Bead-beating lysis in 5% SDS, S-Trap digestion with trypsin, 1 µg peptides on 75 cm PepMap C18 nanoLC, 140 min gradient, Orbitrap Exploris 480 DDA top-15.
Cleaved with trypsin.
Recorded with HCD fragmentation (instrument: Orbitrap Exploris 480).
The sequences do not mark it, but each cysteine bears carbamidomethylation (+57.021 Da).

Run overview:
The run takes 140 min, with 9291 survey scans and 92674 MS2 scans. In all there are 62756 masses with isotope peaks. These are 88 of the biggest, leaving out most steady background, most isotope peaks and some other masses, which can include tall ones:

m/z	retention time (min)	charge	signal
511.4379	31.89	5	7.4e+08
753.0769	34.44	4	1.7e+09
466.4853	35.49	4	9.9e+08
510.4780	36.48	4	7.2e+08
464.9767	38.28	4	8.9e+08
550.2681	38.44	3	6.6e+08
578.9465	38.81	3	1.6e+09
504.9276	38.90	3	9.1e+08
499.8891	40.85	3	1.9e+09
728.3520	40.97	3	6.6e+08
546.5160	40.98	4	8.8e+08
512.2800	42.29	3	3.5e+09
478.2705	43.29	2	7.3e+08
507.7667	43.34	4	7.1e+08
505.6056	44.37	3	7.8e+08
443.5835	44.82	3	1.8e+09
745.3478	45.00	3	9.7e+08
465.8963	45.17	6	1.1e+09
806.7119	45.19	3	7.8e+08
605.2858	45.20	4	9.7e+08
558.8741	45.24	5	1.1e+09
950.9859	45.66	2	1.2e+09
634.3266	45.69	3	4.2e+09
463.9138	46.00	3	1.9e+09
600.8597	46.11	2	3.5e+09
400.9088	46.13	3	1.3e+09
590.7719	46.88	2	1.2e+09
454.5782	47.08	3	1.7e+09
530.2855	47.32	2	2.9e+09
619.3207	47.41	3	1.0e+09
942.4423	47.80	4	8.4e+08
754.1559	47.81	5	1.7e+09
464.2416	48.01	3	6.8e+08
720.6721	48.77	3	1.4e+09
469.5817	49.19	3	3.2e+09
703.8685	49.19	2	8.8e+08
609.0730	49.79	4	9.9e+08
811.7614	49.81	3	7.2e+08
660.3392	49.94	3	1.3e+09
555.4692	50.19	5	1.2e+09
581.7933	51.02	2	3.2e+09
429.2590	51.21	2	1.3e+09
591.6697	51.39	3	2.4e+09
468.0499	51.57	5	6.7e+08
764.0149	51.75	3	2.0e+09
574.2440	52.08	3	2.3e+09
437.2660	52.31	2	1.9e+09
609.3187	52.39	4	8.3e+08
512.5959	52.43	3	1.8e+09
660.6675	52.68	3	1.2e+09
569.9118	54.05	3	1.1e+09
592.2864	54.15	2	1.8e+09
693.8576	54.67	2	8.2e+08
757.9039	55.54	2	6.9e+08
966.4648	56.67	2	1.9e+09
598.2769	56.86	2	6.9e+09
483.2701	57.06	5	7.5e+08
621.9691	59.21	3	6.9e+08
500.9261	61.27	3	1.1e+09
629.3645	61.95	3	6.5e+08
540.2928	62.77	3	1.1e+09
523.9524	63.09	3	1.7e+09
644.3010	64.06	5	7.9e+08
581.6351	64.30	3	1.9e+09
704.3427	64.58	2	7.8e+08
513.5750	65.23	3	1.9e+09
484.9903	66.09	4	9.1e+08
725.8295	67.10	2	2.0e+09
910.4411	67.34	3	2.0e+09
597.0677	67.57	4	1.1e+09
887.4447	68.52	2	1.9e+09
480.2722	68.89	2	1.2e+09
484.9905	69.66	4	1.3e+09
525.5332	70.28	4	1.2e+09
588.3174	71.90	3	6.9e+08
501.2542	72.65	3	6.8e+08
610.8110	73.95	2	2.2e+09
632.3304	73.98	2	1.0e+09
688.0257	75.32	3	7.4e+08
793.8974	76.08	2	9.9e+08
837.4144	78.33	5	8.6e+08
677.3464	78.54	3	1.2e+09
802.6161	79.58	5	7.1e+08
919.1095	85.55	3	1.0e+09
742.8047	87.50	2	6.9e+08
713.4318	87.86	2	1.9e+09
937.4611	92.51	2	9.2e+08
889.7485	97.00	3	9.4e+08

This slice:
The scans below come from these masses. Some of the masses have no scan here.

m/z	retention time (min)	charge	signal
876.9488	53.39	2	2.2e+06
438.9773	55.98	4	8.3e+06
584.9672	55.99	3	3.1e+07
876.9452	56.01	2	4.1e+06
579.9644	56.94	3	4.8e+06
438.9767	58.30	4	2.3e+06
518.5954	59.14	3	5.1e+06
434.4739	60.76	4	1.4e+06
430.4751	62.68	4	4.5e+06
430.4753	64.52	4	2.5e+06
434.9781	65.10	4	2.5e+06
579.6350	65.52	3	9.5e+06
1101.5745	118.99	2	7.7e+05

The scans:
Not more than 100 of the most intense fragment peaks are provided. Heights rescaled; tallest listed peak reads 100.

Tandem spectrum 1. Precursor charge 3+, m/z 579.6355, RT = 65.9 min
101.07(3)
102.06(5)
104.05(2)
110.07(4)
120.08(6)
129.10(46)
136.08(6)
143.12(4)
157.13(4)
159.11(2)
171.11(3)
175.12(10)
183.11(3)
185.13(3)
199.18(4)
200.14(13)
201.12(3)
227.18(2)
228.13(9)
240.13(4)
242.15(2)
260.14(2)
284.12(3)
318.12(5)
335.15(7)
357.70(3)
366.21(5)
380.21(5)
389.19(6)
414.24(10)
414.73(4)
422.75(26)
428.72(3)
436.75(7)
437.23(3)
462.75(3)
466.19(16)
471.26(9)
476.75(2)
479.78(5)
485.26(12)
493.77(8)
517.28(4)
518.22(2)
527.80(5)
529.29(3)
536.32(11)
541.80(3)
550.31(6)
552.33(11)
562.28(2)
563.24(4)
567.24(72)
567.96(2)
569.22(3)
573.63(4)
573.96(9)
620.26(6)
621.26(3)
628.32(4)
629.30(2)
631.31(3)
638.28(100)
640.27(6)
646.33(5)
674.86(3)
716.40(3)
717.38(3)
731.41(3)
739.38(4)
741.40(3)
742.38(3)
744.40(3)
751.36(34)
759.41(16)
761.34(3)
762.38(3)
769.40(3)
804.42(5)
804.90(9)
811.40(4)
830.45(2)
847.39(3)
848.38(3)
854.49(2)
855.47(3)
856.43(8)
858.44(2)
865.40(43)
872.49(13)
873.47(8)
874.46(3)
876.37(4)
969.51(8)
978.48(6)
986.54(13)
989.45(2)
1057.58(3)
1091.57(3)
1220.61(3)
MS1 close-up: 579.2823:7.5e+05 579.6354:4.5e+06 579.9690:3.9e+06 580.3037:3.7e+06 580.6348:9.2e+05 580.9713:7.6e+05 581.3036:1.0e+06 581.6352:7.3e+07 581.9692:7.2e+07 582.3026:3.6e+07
Fragment assignments:
m/z 175.12: y1
m/z 335.15: y2
m/z 466.19: y3
m/z 567.24: y4
m/z 284.12: y4^2
m/z 638.28: y5
m/z 751.36: y6
m/z 865.40: y7
m/z 978.48: y8
m/z 1091.57: y9
m/z 1220.61: y10
m/z 674.86: y11^2
m/z 739.38: y12^2
m/z 804.90: y13^2
m/z 260.14: b2
m/z 389.19: b3
m/z 517.28: b4
m/z 646.33: b5
m/z 759.41: b6
m/z 380.21: b6^2
m/z 872.49: b7
m/z 436.75: b7^2
m/z 986.54: b8
m/z 493.77: b8^2
m/z 550.31: b9^2
m/z 318.12: y2-NH3
m/z 620.26: y5-H2O
m/z 847.39: y7-H2O
m/z 848.38: y7-NH3
m/z 628.32: b5-H2O
m/z 741.40: b6-H2O
m/z 742.38: b6-NH3
m/z 855.47: b7-NH3
m/z 969.51: b8-NH3
m/z 485.26: b8-NH3^2
m/z 541.80: b9-NH3^2
m/z 731.41: a6
m/z 573.63: p-H2O^3
m/z 573.96: p-NH3^3
m/z 157.13: int(LA-CO)
m/z 185.13: int(LA)
m/z 199.18: int(LI-CO)
m/z 200.14: int(IN-CO)
m/z 227.18: int(LI)
m/z 228.13: int(IN)
m/z 102.06: Imm-E
m/z 104.05: Imm-M
Peptide call: KMEKELINLATMCR (99%)

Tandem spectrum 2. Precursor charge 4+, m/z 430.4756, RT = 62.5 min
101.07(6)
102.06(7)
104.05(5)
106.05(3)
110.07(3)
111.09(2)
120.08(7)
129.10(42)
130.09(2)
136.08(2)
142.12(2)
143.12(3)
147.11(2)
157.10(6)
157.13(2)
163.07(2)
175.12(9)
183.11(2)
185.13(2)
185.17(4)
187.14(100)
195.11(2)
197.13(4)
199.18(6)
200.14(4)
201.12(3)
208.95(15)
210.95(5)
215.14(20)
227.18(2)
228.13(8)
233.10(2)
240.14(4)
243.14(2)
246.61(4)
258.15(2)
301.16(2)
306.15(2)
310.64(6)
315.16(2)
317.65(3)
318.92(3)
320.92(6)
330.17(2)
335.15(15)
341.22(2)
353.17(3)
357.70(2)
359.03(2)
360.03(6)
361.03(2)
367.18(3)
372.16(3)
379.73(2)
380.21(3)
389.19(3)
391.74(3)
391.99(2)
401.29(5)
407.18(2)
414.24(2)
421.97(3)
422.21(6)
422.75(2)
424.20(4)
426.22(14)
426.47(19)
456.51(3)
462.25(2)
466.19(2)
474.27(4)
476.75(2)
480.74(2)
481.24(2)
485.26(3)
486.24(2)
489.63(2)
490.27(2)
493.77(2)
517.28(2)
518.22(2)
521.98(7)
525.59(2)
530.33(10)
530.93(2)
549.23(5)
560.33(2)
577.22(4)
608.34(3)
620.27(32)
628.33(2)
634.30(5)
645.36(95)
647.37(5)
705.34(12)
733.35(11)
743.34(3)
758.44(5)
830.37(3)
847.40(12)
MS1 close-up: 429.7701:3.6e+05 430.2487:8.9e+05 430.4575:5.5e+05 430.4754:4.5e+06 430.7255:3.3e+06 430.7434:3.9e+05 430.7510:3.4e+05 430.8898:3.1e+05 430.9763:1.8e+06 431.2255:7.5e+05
Against scan 1, the neutral mass is about 18.01 Da lighter. Recurring here: that scan's b3, b4, b6^2, b8^2, y1, y2 and y3. Moved by the same mass: scan 1's y4 to 549.23, y5 to 620.27, y6 to 733.35, y7 to 847.40.
Fragment assignments:
m/z 175.12: y1
m/z 335.15: y2
m/z 466.19: y3
m/z 549.23: y4
m/z 620.27: y5
m/z 310.64: y5^2
m/z 733.35: y6
m/z 367.18: y6^2
m/z 847.40: y7
m/z 424.20: y7^2
m/z 480.74: y8^2
m/z 530.93: y13^3
m/z 389.19: b3
m/z 517.28: b4
m/z 380.21: b6^2
m/z 493.77: b8^2
m/z 462.25: b12^3
m/z 830.37: y7-NH3
m/z 372.16: b3-NH3
m/z 315.16: b5-NH3^2
m/z 485.26: b8-NH3^2
m/z 426.22: p-NH3^4
m/z 341.22: int(LIN)
m/z 102.06: Imm-E
m/z 104.05: Imm-M
m/z 426.47: p-NH3^4 13C
m/z 481.24: y8^2 13C
Peptide call: KMEKELINLAT(-h2o)MCR (90%)

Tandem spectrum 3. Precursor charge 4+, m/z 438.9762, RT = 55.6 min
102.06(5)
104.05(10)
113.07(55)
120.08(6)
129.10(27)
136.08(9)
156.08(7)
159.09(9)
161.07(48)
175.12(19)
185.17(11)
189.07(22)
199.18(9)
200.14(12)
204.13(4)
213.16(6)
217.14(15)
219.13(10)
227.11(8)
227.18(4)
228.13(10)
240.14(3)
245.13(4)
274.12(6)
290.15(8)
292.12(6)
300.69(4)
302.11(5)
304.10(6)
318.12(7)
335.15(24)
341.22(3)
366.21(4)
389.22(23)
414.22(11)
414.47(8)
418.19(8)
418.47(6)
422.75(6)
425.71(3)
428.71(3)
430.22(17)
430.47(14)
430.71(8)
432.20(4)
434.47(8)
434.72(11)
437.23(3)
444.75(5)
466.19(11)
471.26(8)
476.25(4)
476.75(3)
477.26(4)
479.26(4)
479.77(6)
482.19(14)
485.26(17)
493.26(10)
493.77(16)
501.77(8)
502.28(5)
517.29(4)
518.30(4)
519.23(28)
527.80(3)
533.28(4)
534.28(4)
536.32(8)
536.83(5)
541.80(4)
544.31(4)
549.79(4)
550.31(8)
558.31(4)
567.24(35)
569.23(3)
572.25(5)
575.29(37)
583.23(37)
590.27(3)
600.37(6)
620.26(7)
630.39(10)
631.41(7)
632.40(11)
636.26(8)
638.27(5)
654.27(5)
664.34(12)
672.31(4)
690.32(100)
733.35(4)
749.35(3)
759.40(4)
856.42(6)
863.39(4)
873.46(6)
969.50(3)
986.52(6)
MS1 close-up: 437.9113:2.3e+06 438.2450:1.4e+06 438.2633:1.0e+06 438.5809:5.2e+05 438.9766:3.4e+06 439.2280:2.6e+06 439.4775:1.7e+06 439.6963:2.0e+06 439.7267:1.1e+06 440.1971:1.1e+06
Compared with scan 1, the neutral mass is about 15.99 Da heavier. Shared peaks include scan 1's b6, b8, b8^2, b9^2, y1 and y2. Moved by the same mass, divided by the ion's charge: scan 1's y3 to 482.19, y4 to 583.23, y4^2 to 292.12, y5 to 654.27.
Fragment assignments:
m/z 175.12: y1
m/z 335.15: y2
m/z 482.19: y3
m/z 583.23: y4
m/z 292.12: y4^2
m/z 654.27: y5
m/z 759.40: b6
m/z 986.52: b8
m/z 493.77: b8^2
m/z 550.31: b9^2
m/z 318.12: y2-NH3
m/z 418.19: y3-CH4SO
m/z 519.23: y4-CH4SO
m/z 590.27: y5-CH4SO
m/z 636.26: y5-H2O
m/z 749.35: y6-H2O
m/z 863.39: y7-H2O
m/z 432.20: y7-H2O^2
m/z 969.50: b8-NH3
m/z 485.26: b8-NH3^2
m/z 541.80: b9-NH3^2
m/z 434.47: p-H2O^4
m/z 434.72: p-NH3^4
m/z 341.22: int(LIN)
m/z 102.06: Imm-E
m/z 104.05: Imm-M
Peptide call: KMEKELINLATM(ox)CR (98%)

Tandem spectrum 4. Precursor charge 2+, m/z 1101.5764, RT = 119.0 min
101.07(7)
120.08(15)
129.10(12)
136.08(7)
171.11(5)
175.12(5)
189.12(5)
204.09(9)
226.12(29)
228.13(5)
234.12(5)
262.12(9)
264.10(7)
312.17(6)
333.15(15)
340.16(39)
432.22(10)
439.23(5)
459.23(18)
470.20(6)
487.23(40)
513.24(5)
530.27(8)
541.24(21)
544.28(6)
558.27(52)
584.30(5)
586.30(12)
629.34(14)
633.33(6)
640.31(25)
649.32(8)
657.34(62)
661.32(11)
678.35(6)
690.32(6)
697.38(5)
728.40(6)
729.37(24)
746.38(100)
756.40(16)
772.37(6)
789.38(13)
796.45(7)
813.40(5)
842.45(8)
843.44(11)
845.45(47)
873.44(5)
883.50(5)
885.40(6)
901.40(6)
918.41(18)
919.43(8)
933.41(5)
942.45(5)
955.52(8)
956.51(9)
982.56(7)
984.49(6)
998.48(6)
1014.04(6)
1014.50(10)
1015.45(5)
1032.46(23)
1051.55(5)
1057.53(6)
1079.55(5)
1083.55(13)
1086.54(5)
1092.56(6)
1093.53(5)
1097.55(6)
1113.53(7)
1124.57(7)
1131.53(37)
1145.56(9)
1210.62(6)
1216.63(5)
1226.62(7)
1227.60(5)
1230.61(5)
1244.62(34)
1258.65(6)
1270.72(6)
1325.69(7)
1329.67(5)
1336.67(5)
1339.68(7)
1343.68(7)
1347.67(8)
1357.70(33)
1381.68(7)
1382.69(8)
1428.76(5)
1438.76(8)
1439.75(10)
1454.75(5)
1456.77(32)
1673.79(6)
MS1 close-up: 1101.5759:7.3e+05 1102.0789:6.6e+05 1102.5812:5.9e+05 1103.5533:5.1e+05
Fragment assignments:
m/z 189.12: y2
m/z 649.32: y6
m/z 746.38: y7
m/z 845.45: y8
m/z 661.32: b6
m/z 789.38: b7
m/z 918.41: b8
m/z 1032.46: b10
m/z 1131.53: b11
m/z 1244.62: b12
m/z 1357.70: b13
m/z 1456.77: b14
m/z 171.11: y2-H2O
m/z 901.40: b8-NH3
m/z 1015.45: b10-NH3
m/z 1113.53: b11-H2O
m/z 1226.62: b12-H2O
m/z 1227.60: b12-NH3
m/z 1339.68: b13-H2O
m/z 1438.76: b14-H2O
m/z 1439.75: b14-NH3
m/z 1092.56: p-H2O^2
m/z 333.15: int(NFA)
m/z 340.16: int(PQN)
m/z 432.22: int(NFAV)
m/z 439.23: int(VPQN)
m/z 487.23: int(PQNF)
m/z 558.27: int(PQNFA)
m/z 657.34: int(PQNFAV)
m/z 101.07: Imm-Q
m/z 120.08: Imm-F
Peptide call: VFDGELQEGGVLIVPQNFAVA (99%)

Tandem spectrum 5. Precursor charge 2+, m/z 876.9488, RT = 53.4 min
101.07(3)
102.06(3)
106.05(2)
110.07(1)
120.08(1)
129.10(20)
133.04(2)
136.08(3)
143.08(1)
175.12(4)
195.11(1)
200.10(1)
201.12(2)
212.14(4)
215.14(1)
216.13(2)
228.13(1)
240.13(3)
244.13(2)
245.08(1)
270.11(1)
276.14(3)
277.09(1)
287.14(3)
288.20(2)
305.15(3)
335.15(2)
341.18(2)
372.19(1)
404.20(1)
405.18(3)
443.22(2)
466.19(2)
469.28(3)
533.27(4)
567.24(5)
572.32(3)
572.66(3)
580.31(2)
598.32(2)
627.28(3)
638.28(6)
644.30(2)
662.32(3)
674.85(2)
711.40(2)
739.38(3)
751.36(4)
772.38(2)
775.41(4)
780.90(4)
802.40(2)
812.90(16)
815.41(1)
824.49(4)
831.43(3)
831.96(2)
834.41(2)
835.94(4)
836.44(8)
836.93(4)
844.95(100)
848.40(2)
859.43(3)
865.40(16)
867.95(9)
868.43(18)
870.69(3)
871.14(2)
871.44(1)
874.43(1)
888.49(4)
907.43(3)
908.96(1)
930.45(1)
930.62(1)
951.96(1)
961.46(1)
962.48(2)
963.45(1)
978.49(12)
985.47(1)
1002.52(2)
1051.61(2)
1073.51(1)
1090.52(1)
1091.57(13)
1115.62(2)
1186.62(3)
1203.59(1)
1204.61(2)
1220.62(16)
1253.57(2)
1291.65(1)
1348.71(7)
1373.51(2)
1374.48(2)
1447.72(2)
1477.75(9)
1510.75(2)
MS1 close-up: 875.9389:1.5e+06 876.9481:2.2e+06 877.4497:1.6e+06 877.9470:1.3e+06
Compared with scan 1, the neutral mass is about 16.00 Da heavier. Shared peaks include that scan's y5, y6, y7, y8, y9, y10, y11^2 and y12^2. Moved by the same mass: scan 1's b2 to 276.14, b3 to 405.18, b4 to 533.27, b5 to 662.32, b6 to 775.41.
Fragment assignments:
m/z 175.12: y1
m/z 335.15: y2
m/z 466.19: y3
m/z 567.24: y4
m/z 638.28: y5
m/z 751.36: y6
m/z 865.40: y7
m/z 978.49: y8
m/z 1091.57: y9
m/z 1220.62: y10
m/z 1348.71: y11
m/z 674.85: y11^2
m/z 1477.75: y12
m/z 739.38: y12^2
m/z 812.90: y13^2
m/z 276.14: b2
m/z 405.18: b3
m/z 533.27: b4
m/z 662.32: b5
m/z 775.41: b6
m/z 888.49: b7
m/z 1002.52: b8
m/z 1115.62: b9
m/z 961.46: y8-NH3
m/z 1203.59: y10-NH3
m/z 780.90: y13-CH4SO^2
m/z 212.14: b2-CH4SO
m/z 341.18: b3-CH4SO
m/z 469.28: b4-CH4SO
m/z 598.32: b5-CH4SO
m/z 644.30: b5-H2O
m/z 711.40: b6-CH4SO
m/z 824.49: b7-CH4SO
m/z 844.95: p-CH4SO^2
m/z 867.95: p-H2O^2
m/z 868.43: p-NH3^2
m/z 102.06: Imm-E
m/z 133.04: Imm-C(cam)
Peptide call: KM(ox)EKELINLATMCR (99%)

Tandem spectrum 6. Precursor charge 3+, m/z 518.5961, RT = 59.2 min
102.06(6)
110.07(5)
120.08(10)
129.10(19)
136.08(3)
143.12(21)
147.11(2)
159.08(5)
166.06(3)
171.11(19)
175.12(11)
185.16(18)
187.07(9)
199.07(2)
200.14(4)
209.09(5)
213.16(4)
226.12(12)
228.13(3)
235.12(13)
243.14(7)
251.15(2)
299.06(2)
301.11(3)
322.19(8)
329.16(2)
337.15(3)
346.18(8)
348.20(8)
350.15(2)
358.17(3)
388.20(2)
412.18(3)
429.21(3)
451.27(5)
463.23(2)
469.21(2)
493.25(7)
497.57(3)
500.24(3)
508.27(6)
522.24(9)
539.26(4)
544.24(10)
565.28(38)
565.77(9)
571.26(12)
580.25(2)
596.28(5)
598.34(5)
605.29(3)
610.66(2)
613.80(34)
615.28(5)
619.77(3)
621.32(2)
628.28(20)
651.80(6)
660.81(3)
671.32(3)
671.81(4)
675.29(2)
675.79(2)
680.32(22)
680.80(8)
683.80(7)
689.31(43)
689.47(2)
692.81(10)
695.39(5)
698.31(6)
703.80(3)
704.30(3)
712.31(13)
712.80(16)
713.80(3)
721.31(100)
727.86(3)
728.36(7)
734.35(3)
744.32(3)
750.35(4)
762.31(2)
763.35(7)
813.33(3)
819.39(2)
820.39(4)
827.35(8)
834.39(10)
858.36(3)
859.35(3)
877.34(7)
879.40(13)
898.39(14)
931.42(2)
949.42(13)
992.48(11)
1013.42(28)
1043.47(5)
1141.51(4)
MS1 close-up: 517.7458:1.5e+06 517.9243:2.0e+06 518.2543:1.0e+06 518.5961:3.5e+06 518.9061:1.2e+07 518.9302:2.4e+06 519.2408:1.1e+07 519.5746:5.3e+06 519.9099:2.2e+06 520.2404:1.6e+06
Fragment assignments:
m/z 175.12: y1
m/z 346.18: y4
m/z 493.25: y5
m/z 621.32: y6
m/z 750.35: y7
m/z 879.40: y8
m/z 992.48: y9
m/z 613.80: y11^2
m/z 671.32: y12^2
m/z 727.86: y13^2
m/z 213.16: b2
m/z 329.16: y4-NH3
m/z 605.29: y11-NH3^2
m/z 596.28: b10-NH3^2
m/z 185.16: a2
m/z 350.15: int(DPH)
m/z 463.23: int(LDPH)
m/z 734.35: int(PHIEEQ)
m/z 102.06: Imm-E
m/z 110.07: Imm-H
m/z 120.08: Imm-F
Peptide call: VLDPHIEEQFGGGR (99%)
Another precursor seems to contribute: IGENKDAM(ox)DGWFR [z=3] - b2 171.11, y2 322.19, y3 508.27, y5 680.32, b7 728.36, y6 827.35, y7 898.39, y8 1013.42, y9 1141.51

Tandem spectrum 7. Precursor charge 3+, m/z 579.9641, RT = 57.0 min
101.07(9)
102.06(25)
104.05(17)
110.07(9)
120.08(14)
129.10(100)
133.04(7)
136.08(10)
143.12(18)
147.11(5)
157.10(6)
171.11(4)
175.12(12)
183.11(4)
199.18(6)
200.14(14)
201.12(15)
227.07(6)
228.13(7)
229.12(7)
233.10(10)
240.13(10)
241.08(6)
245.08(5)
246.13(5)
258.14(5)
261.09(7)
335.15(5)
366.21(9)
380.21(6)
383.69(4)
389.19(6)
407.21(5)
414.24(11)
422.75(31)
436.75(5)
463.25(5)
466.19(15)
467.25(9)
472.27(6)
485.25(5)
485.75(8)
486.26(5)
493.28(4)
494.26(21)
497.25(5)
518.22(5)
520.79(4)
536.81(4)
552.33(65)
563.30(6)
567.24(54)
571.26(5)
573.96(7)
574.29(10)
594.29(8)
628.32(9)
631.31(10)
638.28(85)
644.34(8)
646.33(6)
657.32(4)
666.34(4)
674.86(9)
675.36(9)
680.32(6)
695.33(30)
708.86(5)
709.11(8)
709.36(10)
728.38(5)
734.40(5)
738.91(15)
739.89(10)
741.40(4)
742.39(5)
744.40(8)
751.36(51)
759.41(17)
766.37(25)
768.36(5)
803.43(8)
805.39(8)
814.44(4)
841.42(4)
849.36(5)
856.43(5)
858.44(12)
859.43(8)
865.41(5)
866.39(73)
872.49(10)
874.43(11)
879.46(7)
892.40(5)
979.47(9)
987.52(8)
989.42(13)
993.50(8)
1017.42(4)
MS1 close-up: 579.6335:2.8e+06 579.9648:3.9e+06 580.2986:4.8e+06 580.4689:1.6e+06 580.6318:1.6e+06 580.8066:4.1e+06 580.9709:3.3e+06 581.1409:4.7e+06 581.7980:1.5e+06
Against scan 1, this peptide measures about 0.99 Da heavier. The peaks in common include scan 1's b7, b7^2, y1, y2, y3, y4, y5 and y6. Moved by the same mass, divided by the ion's charge: that scan's b8 to 987.52, b8^2 to 494.26, y7 to 866.39, y8 to 979.47, y11^2 to 675.36.
Fragment assignments:
m/z 175.12: y1
m/z 335.15: y2
m/z 466.19: y3
m/z 567.24: y4
m/z 638.28: y5
m/z 751.36: y6
m/z 866.39: y7
m/z 979.47: y8
m/z 675.36: y11^2
m/z 805.39: y13^2
m/z 389.19: b3
m/z 646.33: b5
m/z 759.41: b6
m/z 380.21: b6^2
m/z 872.49: b7
m/z 436.75: b7^2
m/z 987.52: b8
m/z 494.26: b8^2
m/z 849.36: y7-NH3
m/z 666.34: y11-H2O^2
m/z 628.32: b5-H2O
m/z 741.40: b6-H2O
m/z 742.39: b6-NH3
m/z 485.25: b8-H2O^2
m/z 485.75: b8-NH3^2
m/z 573.96: p-H2O^3
m/z 574.29: p-NH3^3
m/z 102.06: Imm-E
m/z 104.05: Imm-M
m/z 133.04: Imm-C(cam)
Peptide call: KMEKELIN(deam)LATMCR (99%)

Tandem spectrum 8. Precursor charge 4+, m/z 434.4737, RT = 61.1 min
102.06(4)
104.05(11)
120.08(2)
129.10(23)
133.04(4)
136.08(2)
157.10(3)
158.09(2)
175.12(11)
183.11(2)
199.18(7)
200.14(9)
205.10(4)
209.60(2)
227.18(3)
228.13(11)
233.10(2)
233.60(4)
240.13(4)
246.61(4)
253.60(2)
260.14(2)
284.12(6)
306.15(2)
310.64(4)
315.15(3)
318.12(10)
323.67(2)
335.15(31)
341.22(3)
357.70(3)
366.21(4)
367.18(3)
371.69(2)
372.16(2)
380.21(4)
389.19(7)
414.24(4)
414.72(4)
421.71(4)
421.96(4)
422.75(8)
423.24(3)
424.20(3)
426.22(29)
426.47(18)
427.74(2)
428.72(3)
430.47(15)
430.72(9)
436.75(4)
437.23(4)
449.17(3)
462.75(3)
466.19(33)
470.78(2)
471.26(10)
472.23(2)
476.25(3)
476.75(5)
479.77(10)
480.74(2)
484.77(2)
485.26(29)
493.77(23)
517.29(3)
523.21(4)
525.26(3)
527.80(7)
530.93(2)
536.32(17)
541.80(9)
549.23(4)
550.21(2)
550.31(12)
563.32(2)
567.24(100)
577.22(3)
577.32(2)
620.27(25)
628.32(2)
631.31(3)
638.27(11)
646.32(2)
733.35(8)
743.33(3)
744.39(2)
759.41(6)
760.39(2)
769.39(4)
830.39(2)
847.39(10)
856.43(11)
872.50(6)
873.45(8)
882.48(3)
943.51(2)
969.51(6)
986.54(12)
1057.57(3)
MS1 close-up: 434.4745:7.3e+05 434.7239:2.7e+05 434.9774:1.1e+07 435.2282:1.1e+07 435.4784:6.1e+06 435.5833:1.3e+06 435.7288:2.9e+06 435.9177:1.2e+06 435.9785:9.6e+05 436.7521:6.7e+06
Fragment assignments: no ion series assigned
Peptide call: no peptide assigned

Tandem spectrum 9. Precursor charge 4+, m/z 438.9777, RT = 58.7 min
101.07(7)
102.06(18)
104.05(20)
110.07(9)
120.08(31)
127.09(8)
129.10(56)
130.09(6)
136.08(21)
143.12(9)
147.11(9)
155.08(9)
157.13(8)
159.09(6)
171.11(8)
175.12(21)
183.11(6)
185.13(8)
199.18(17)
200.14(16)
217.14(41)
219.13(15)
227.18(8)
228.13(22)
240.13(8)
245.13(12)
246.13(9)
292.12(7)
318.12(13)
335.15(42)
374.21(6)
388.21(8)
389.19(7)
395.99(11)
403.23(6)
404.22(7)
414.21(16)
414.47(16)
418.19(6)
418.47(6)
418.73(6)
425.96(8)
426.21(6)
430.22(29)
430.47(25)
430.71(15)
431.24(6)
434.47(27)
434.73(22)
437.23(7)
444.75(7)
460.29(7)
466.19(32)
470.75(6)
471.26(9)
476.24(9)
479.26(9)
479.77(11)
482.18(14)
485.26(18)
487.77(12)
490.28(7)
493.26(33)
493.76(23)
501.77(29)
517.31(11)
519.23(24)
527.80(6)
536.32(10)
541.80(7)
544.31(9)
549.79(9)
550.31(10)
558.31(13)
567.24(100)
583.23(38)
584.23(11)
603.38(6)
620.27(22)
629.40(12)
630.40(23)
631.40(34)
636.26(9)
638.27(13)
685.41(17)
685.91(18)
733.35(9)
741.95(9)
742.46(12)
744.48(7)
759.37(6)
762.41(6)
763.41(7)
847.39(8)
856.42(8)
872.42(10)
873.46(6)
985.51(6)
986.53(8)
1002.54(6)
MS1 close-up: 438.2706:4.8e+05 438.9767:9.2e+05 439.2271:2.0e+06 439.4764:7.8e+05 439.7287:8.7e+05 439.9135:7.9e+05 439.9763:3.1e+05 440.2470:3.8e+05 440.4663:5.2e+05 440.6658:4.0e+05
Same neutral mass as scan 5, in a different charge state, but 5 min later. Recurring here: that scan's b8, y1, y2, y3, y4 and y5.
Fragment assignments:
m/z 175.12: y1
m/z 335.15: y2
m/z 466.19: y3
m/z 567.24: y4
m/z 638.27: y5
m/z 493.26: y12^3
m/z 388.21: b6^2
m/z 444.75: b7^2
m/z 1002.54: b8
m/z 501.77: b8^2
m/z 558.31: b9^2
m/z 318.12: y2-NH3
m/z 620.27: y5-H2O
m/z 733.35: y6-H2O
m/z 847.39: y7-H2O
m/z 985.51: b8-NH3
m/z 549.79: b9-NH3^2
m/z 434.47: p-H2O^4
m/z 102.06: Imm-E
m/z 104.05: Imm-M
m/z 434.73: p-H2O^4 13C
Peptide call: KM(ox)EKELINLATMCR (99%)

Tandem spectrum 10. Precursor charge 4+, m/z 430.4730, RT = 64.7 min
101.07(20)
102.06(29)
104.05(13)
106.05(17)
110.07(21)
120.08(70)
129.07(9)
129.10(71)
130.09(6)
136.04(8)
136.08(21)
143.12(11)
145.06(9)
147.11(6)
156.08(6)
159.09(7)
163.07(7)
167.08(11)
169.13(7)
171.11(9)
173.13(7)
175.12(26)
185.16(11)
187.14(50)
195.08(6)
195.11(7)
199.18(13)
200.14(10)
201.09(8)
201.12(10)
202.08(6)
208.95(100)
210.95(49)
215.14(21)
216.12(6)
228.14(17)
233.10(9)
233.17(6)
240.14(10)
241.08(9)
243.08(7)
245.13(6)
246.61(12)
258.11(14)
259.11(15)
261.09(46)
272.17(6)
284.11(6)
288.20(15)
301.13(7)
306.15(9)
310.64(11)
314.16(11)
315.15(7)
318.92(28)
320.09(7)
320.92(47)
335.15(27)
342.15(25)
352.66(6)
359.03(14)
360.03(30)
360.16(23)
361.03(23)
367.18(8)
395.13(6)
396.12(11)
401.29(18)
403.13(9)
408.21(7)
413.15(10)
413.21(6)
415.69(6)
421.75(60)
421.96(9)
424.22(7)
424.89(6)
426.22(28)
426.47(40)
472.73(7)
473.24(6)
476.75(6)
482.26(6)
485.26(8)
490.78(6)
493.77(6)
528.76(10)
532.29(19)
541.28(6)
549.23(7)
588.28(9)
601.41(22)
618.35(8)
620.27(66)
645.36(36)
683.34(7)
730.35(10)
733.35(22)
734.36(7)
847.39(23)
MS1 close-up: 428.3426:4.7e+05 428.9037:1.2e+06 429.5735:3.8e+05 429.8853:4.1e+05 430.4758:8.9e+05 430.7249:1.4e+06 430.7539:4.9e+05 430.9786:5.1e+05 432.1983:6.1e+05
Fragment assignments:
m/z 175.12: y1
m/z 335.15: y2
m/z 549.23: y4
m/z 620.27: y5
m/z 310.64: y5^2
m/z 733.35: y6
m/z 367.18: y6^2
m/z 847.39: y7
m/z 493.77: b8^2
m/z 415.69: y7-NH3^2
m/z 315.15: b5-NH3^2
m/z 485.26: b8-NH3^2
m/z 618.35: b11-H2O^2
m/z 426.22: p-NH3^4
m/z 102.06: Imm-E
m/z 104.05: Imm-M
m/z 426.47: p-NH3^4 13C
Peptide call: KMEKELINLAT(-h2o)MCR (35%)

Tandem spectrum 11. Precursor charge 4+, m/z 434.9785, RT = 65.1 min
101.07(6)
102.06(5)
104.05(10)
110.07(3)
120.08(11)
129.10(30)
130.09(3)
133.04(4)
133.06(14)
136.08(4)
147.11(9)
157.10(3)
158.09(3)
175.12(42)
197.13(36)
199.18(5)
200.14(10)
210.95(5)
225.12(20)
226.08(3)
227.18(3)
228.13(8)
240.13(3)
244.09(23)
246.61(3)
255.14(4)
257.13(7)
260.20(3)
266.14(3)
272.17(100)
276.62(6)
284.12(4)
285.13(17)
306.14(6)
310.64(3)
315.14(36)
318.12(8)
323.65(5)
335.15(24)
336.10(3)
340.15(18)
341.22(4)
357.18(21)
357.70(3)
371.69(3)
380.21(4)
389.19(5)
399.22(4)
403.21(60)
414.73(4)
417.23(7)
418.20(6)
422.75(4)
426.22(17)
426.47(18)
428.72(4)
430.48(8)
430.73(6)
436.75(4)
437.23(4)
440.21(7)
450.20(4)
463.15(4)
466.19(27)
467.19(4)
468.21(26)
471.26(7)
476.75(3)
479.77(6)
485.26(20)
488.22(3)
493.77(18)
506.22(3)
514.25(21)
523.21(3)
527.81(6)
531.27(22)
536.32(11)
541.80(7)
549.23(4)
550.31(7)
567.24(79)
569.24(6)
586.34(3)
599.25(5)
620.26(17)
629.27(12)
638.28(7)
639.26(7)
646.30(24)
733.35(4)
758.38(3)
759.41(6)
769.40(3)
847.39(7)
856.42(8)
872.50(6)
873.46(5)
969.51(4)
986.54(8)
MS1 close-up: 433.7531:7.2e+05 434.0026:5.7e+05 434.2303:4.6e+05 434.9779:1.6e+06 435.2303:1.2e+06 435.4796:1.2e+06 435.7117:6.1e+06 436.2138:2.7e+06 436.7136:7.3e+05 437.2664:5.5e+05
Same neutral mass as scan 1, at another charge. The peaks in common include that scan's b8^2, b9^2, y1, y2, y3, y4, y4^2 and y5.
Fragment assignments:
m/z 175.12: y1
m/z 335.15: y2
m/z 466.19: y3
m/z 567.24: y4
m/z 284.12: y4^2
m/z 638.28: y5
m/z 389.19: b3
m/z 759.41: b6
m/z 380.21: b6^2
m/z 872.50: b7
m/z 436.75: b7^2
m/z 986.54: b8
m/z 493.77: b8^2
m/z 550.31: b9^2
m/z 158.09: y1-NH3
m/z 318.12: y2-NH3
m/z 549.23: y4-H2O
m/z 620.26: y5-H2O
m/z 310.64: y5-H2O^2
m/z 733.35: y6-H2O
m/z 847.39: y7-H2O
m/z 969.51: b8-NH3
m/z 485.26: b8-NH3^2
m/z 541.80: b9-NH3^2
m/z 430.48: p-H2O^4
m/z 430.73: p-NH3^4
m/z 341.22: int(LIN)
m/z 102.06: Imm-E
m/z 104.05: Imm-M
m/z 133.04: Imm-C(cam)
Peptide call: KMEKELINLATMCR (99%)

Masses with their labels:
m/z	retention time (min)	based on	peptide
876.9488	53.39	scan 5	KM(ox)EKELINLATMCR
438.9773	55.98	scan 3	KMEKELINLATM(ox)CR
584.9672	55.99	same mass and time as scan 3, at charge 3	KMEKELINLATM(ox)CR
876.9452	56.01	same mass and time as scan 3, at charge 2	KMEKELINLATM(ox)CR
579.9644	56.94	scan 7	KMEKELIN(deam)LATMCR
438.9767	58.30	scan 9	KM(ox)EKELINLATMCR
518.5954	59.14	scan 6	VLDPHIEEQFGGGR
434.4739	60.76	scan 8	unassigned
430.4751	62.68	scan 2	KMEKELINLAT(-h2o)MCR
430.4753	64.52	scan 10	KMEKELINLAT(-h2o)MCR (only a guess)
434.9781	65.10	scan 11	KMEKELINLATMCR
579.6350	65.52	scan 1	KMEKELINLATMCR
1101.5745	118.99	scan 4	VFDGELQEGGVLIVPQNFAVA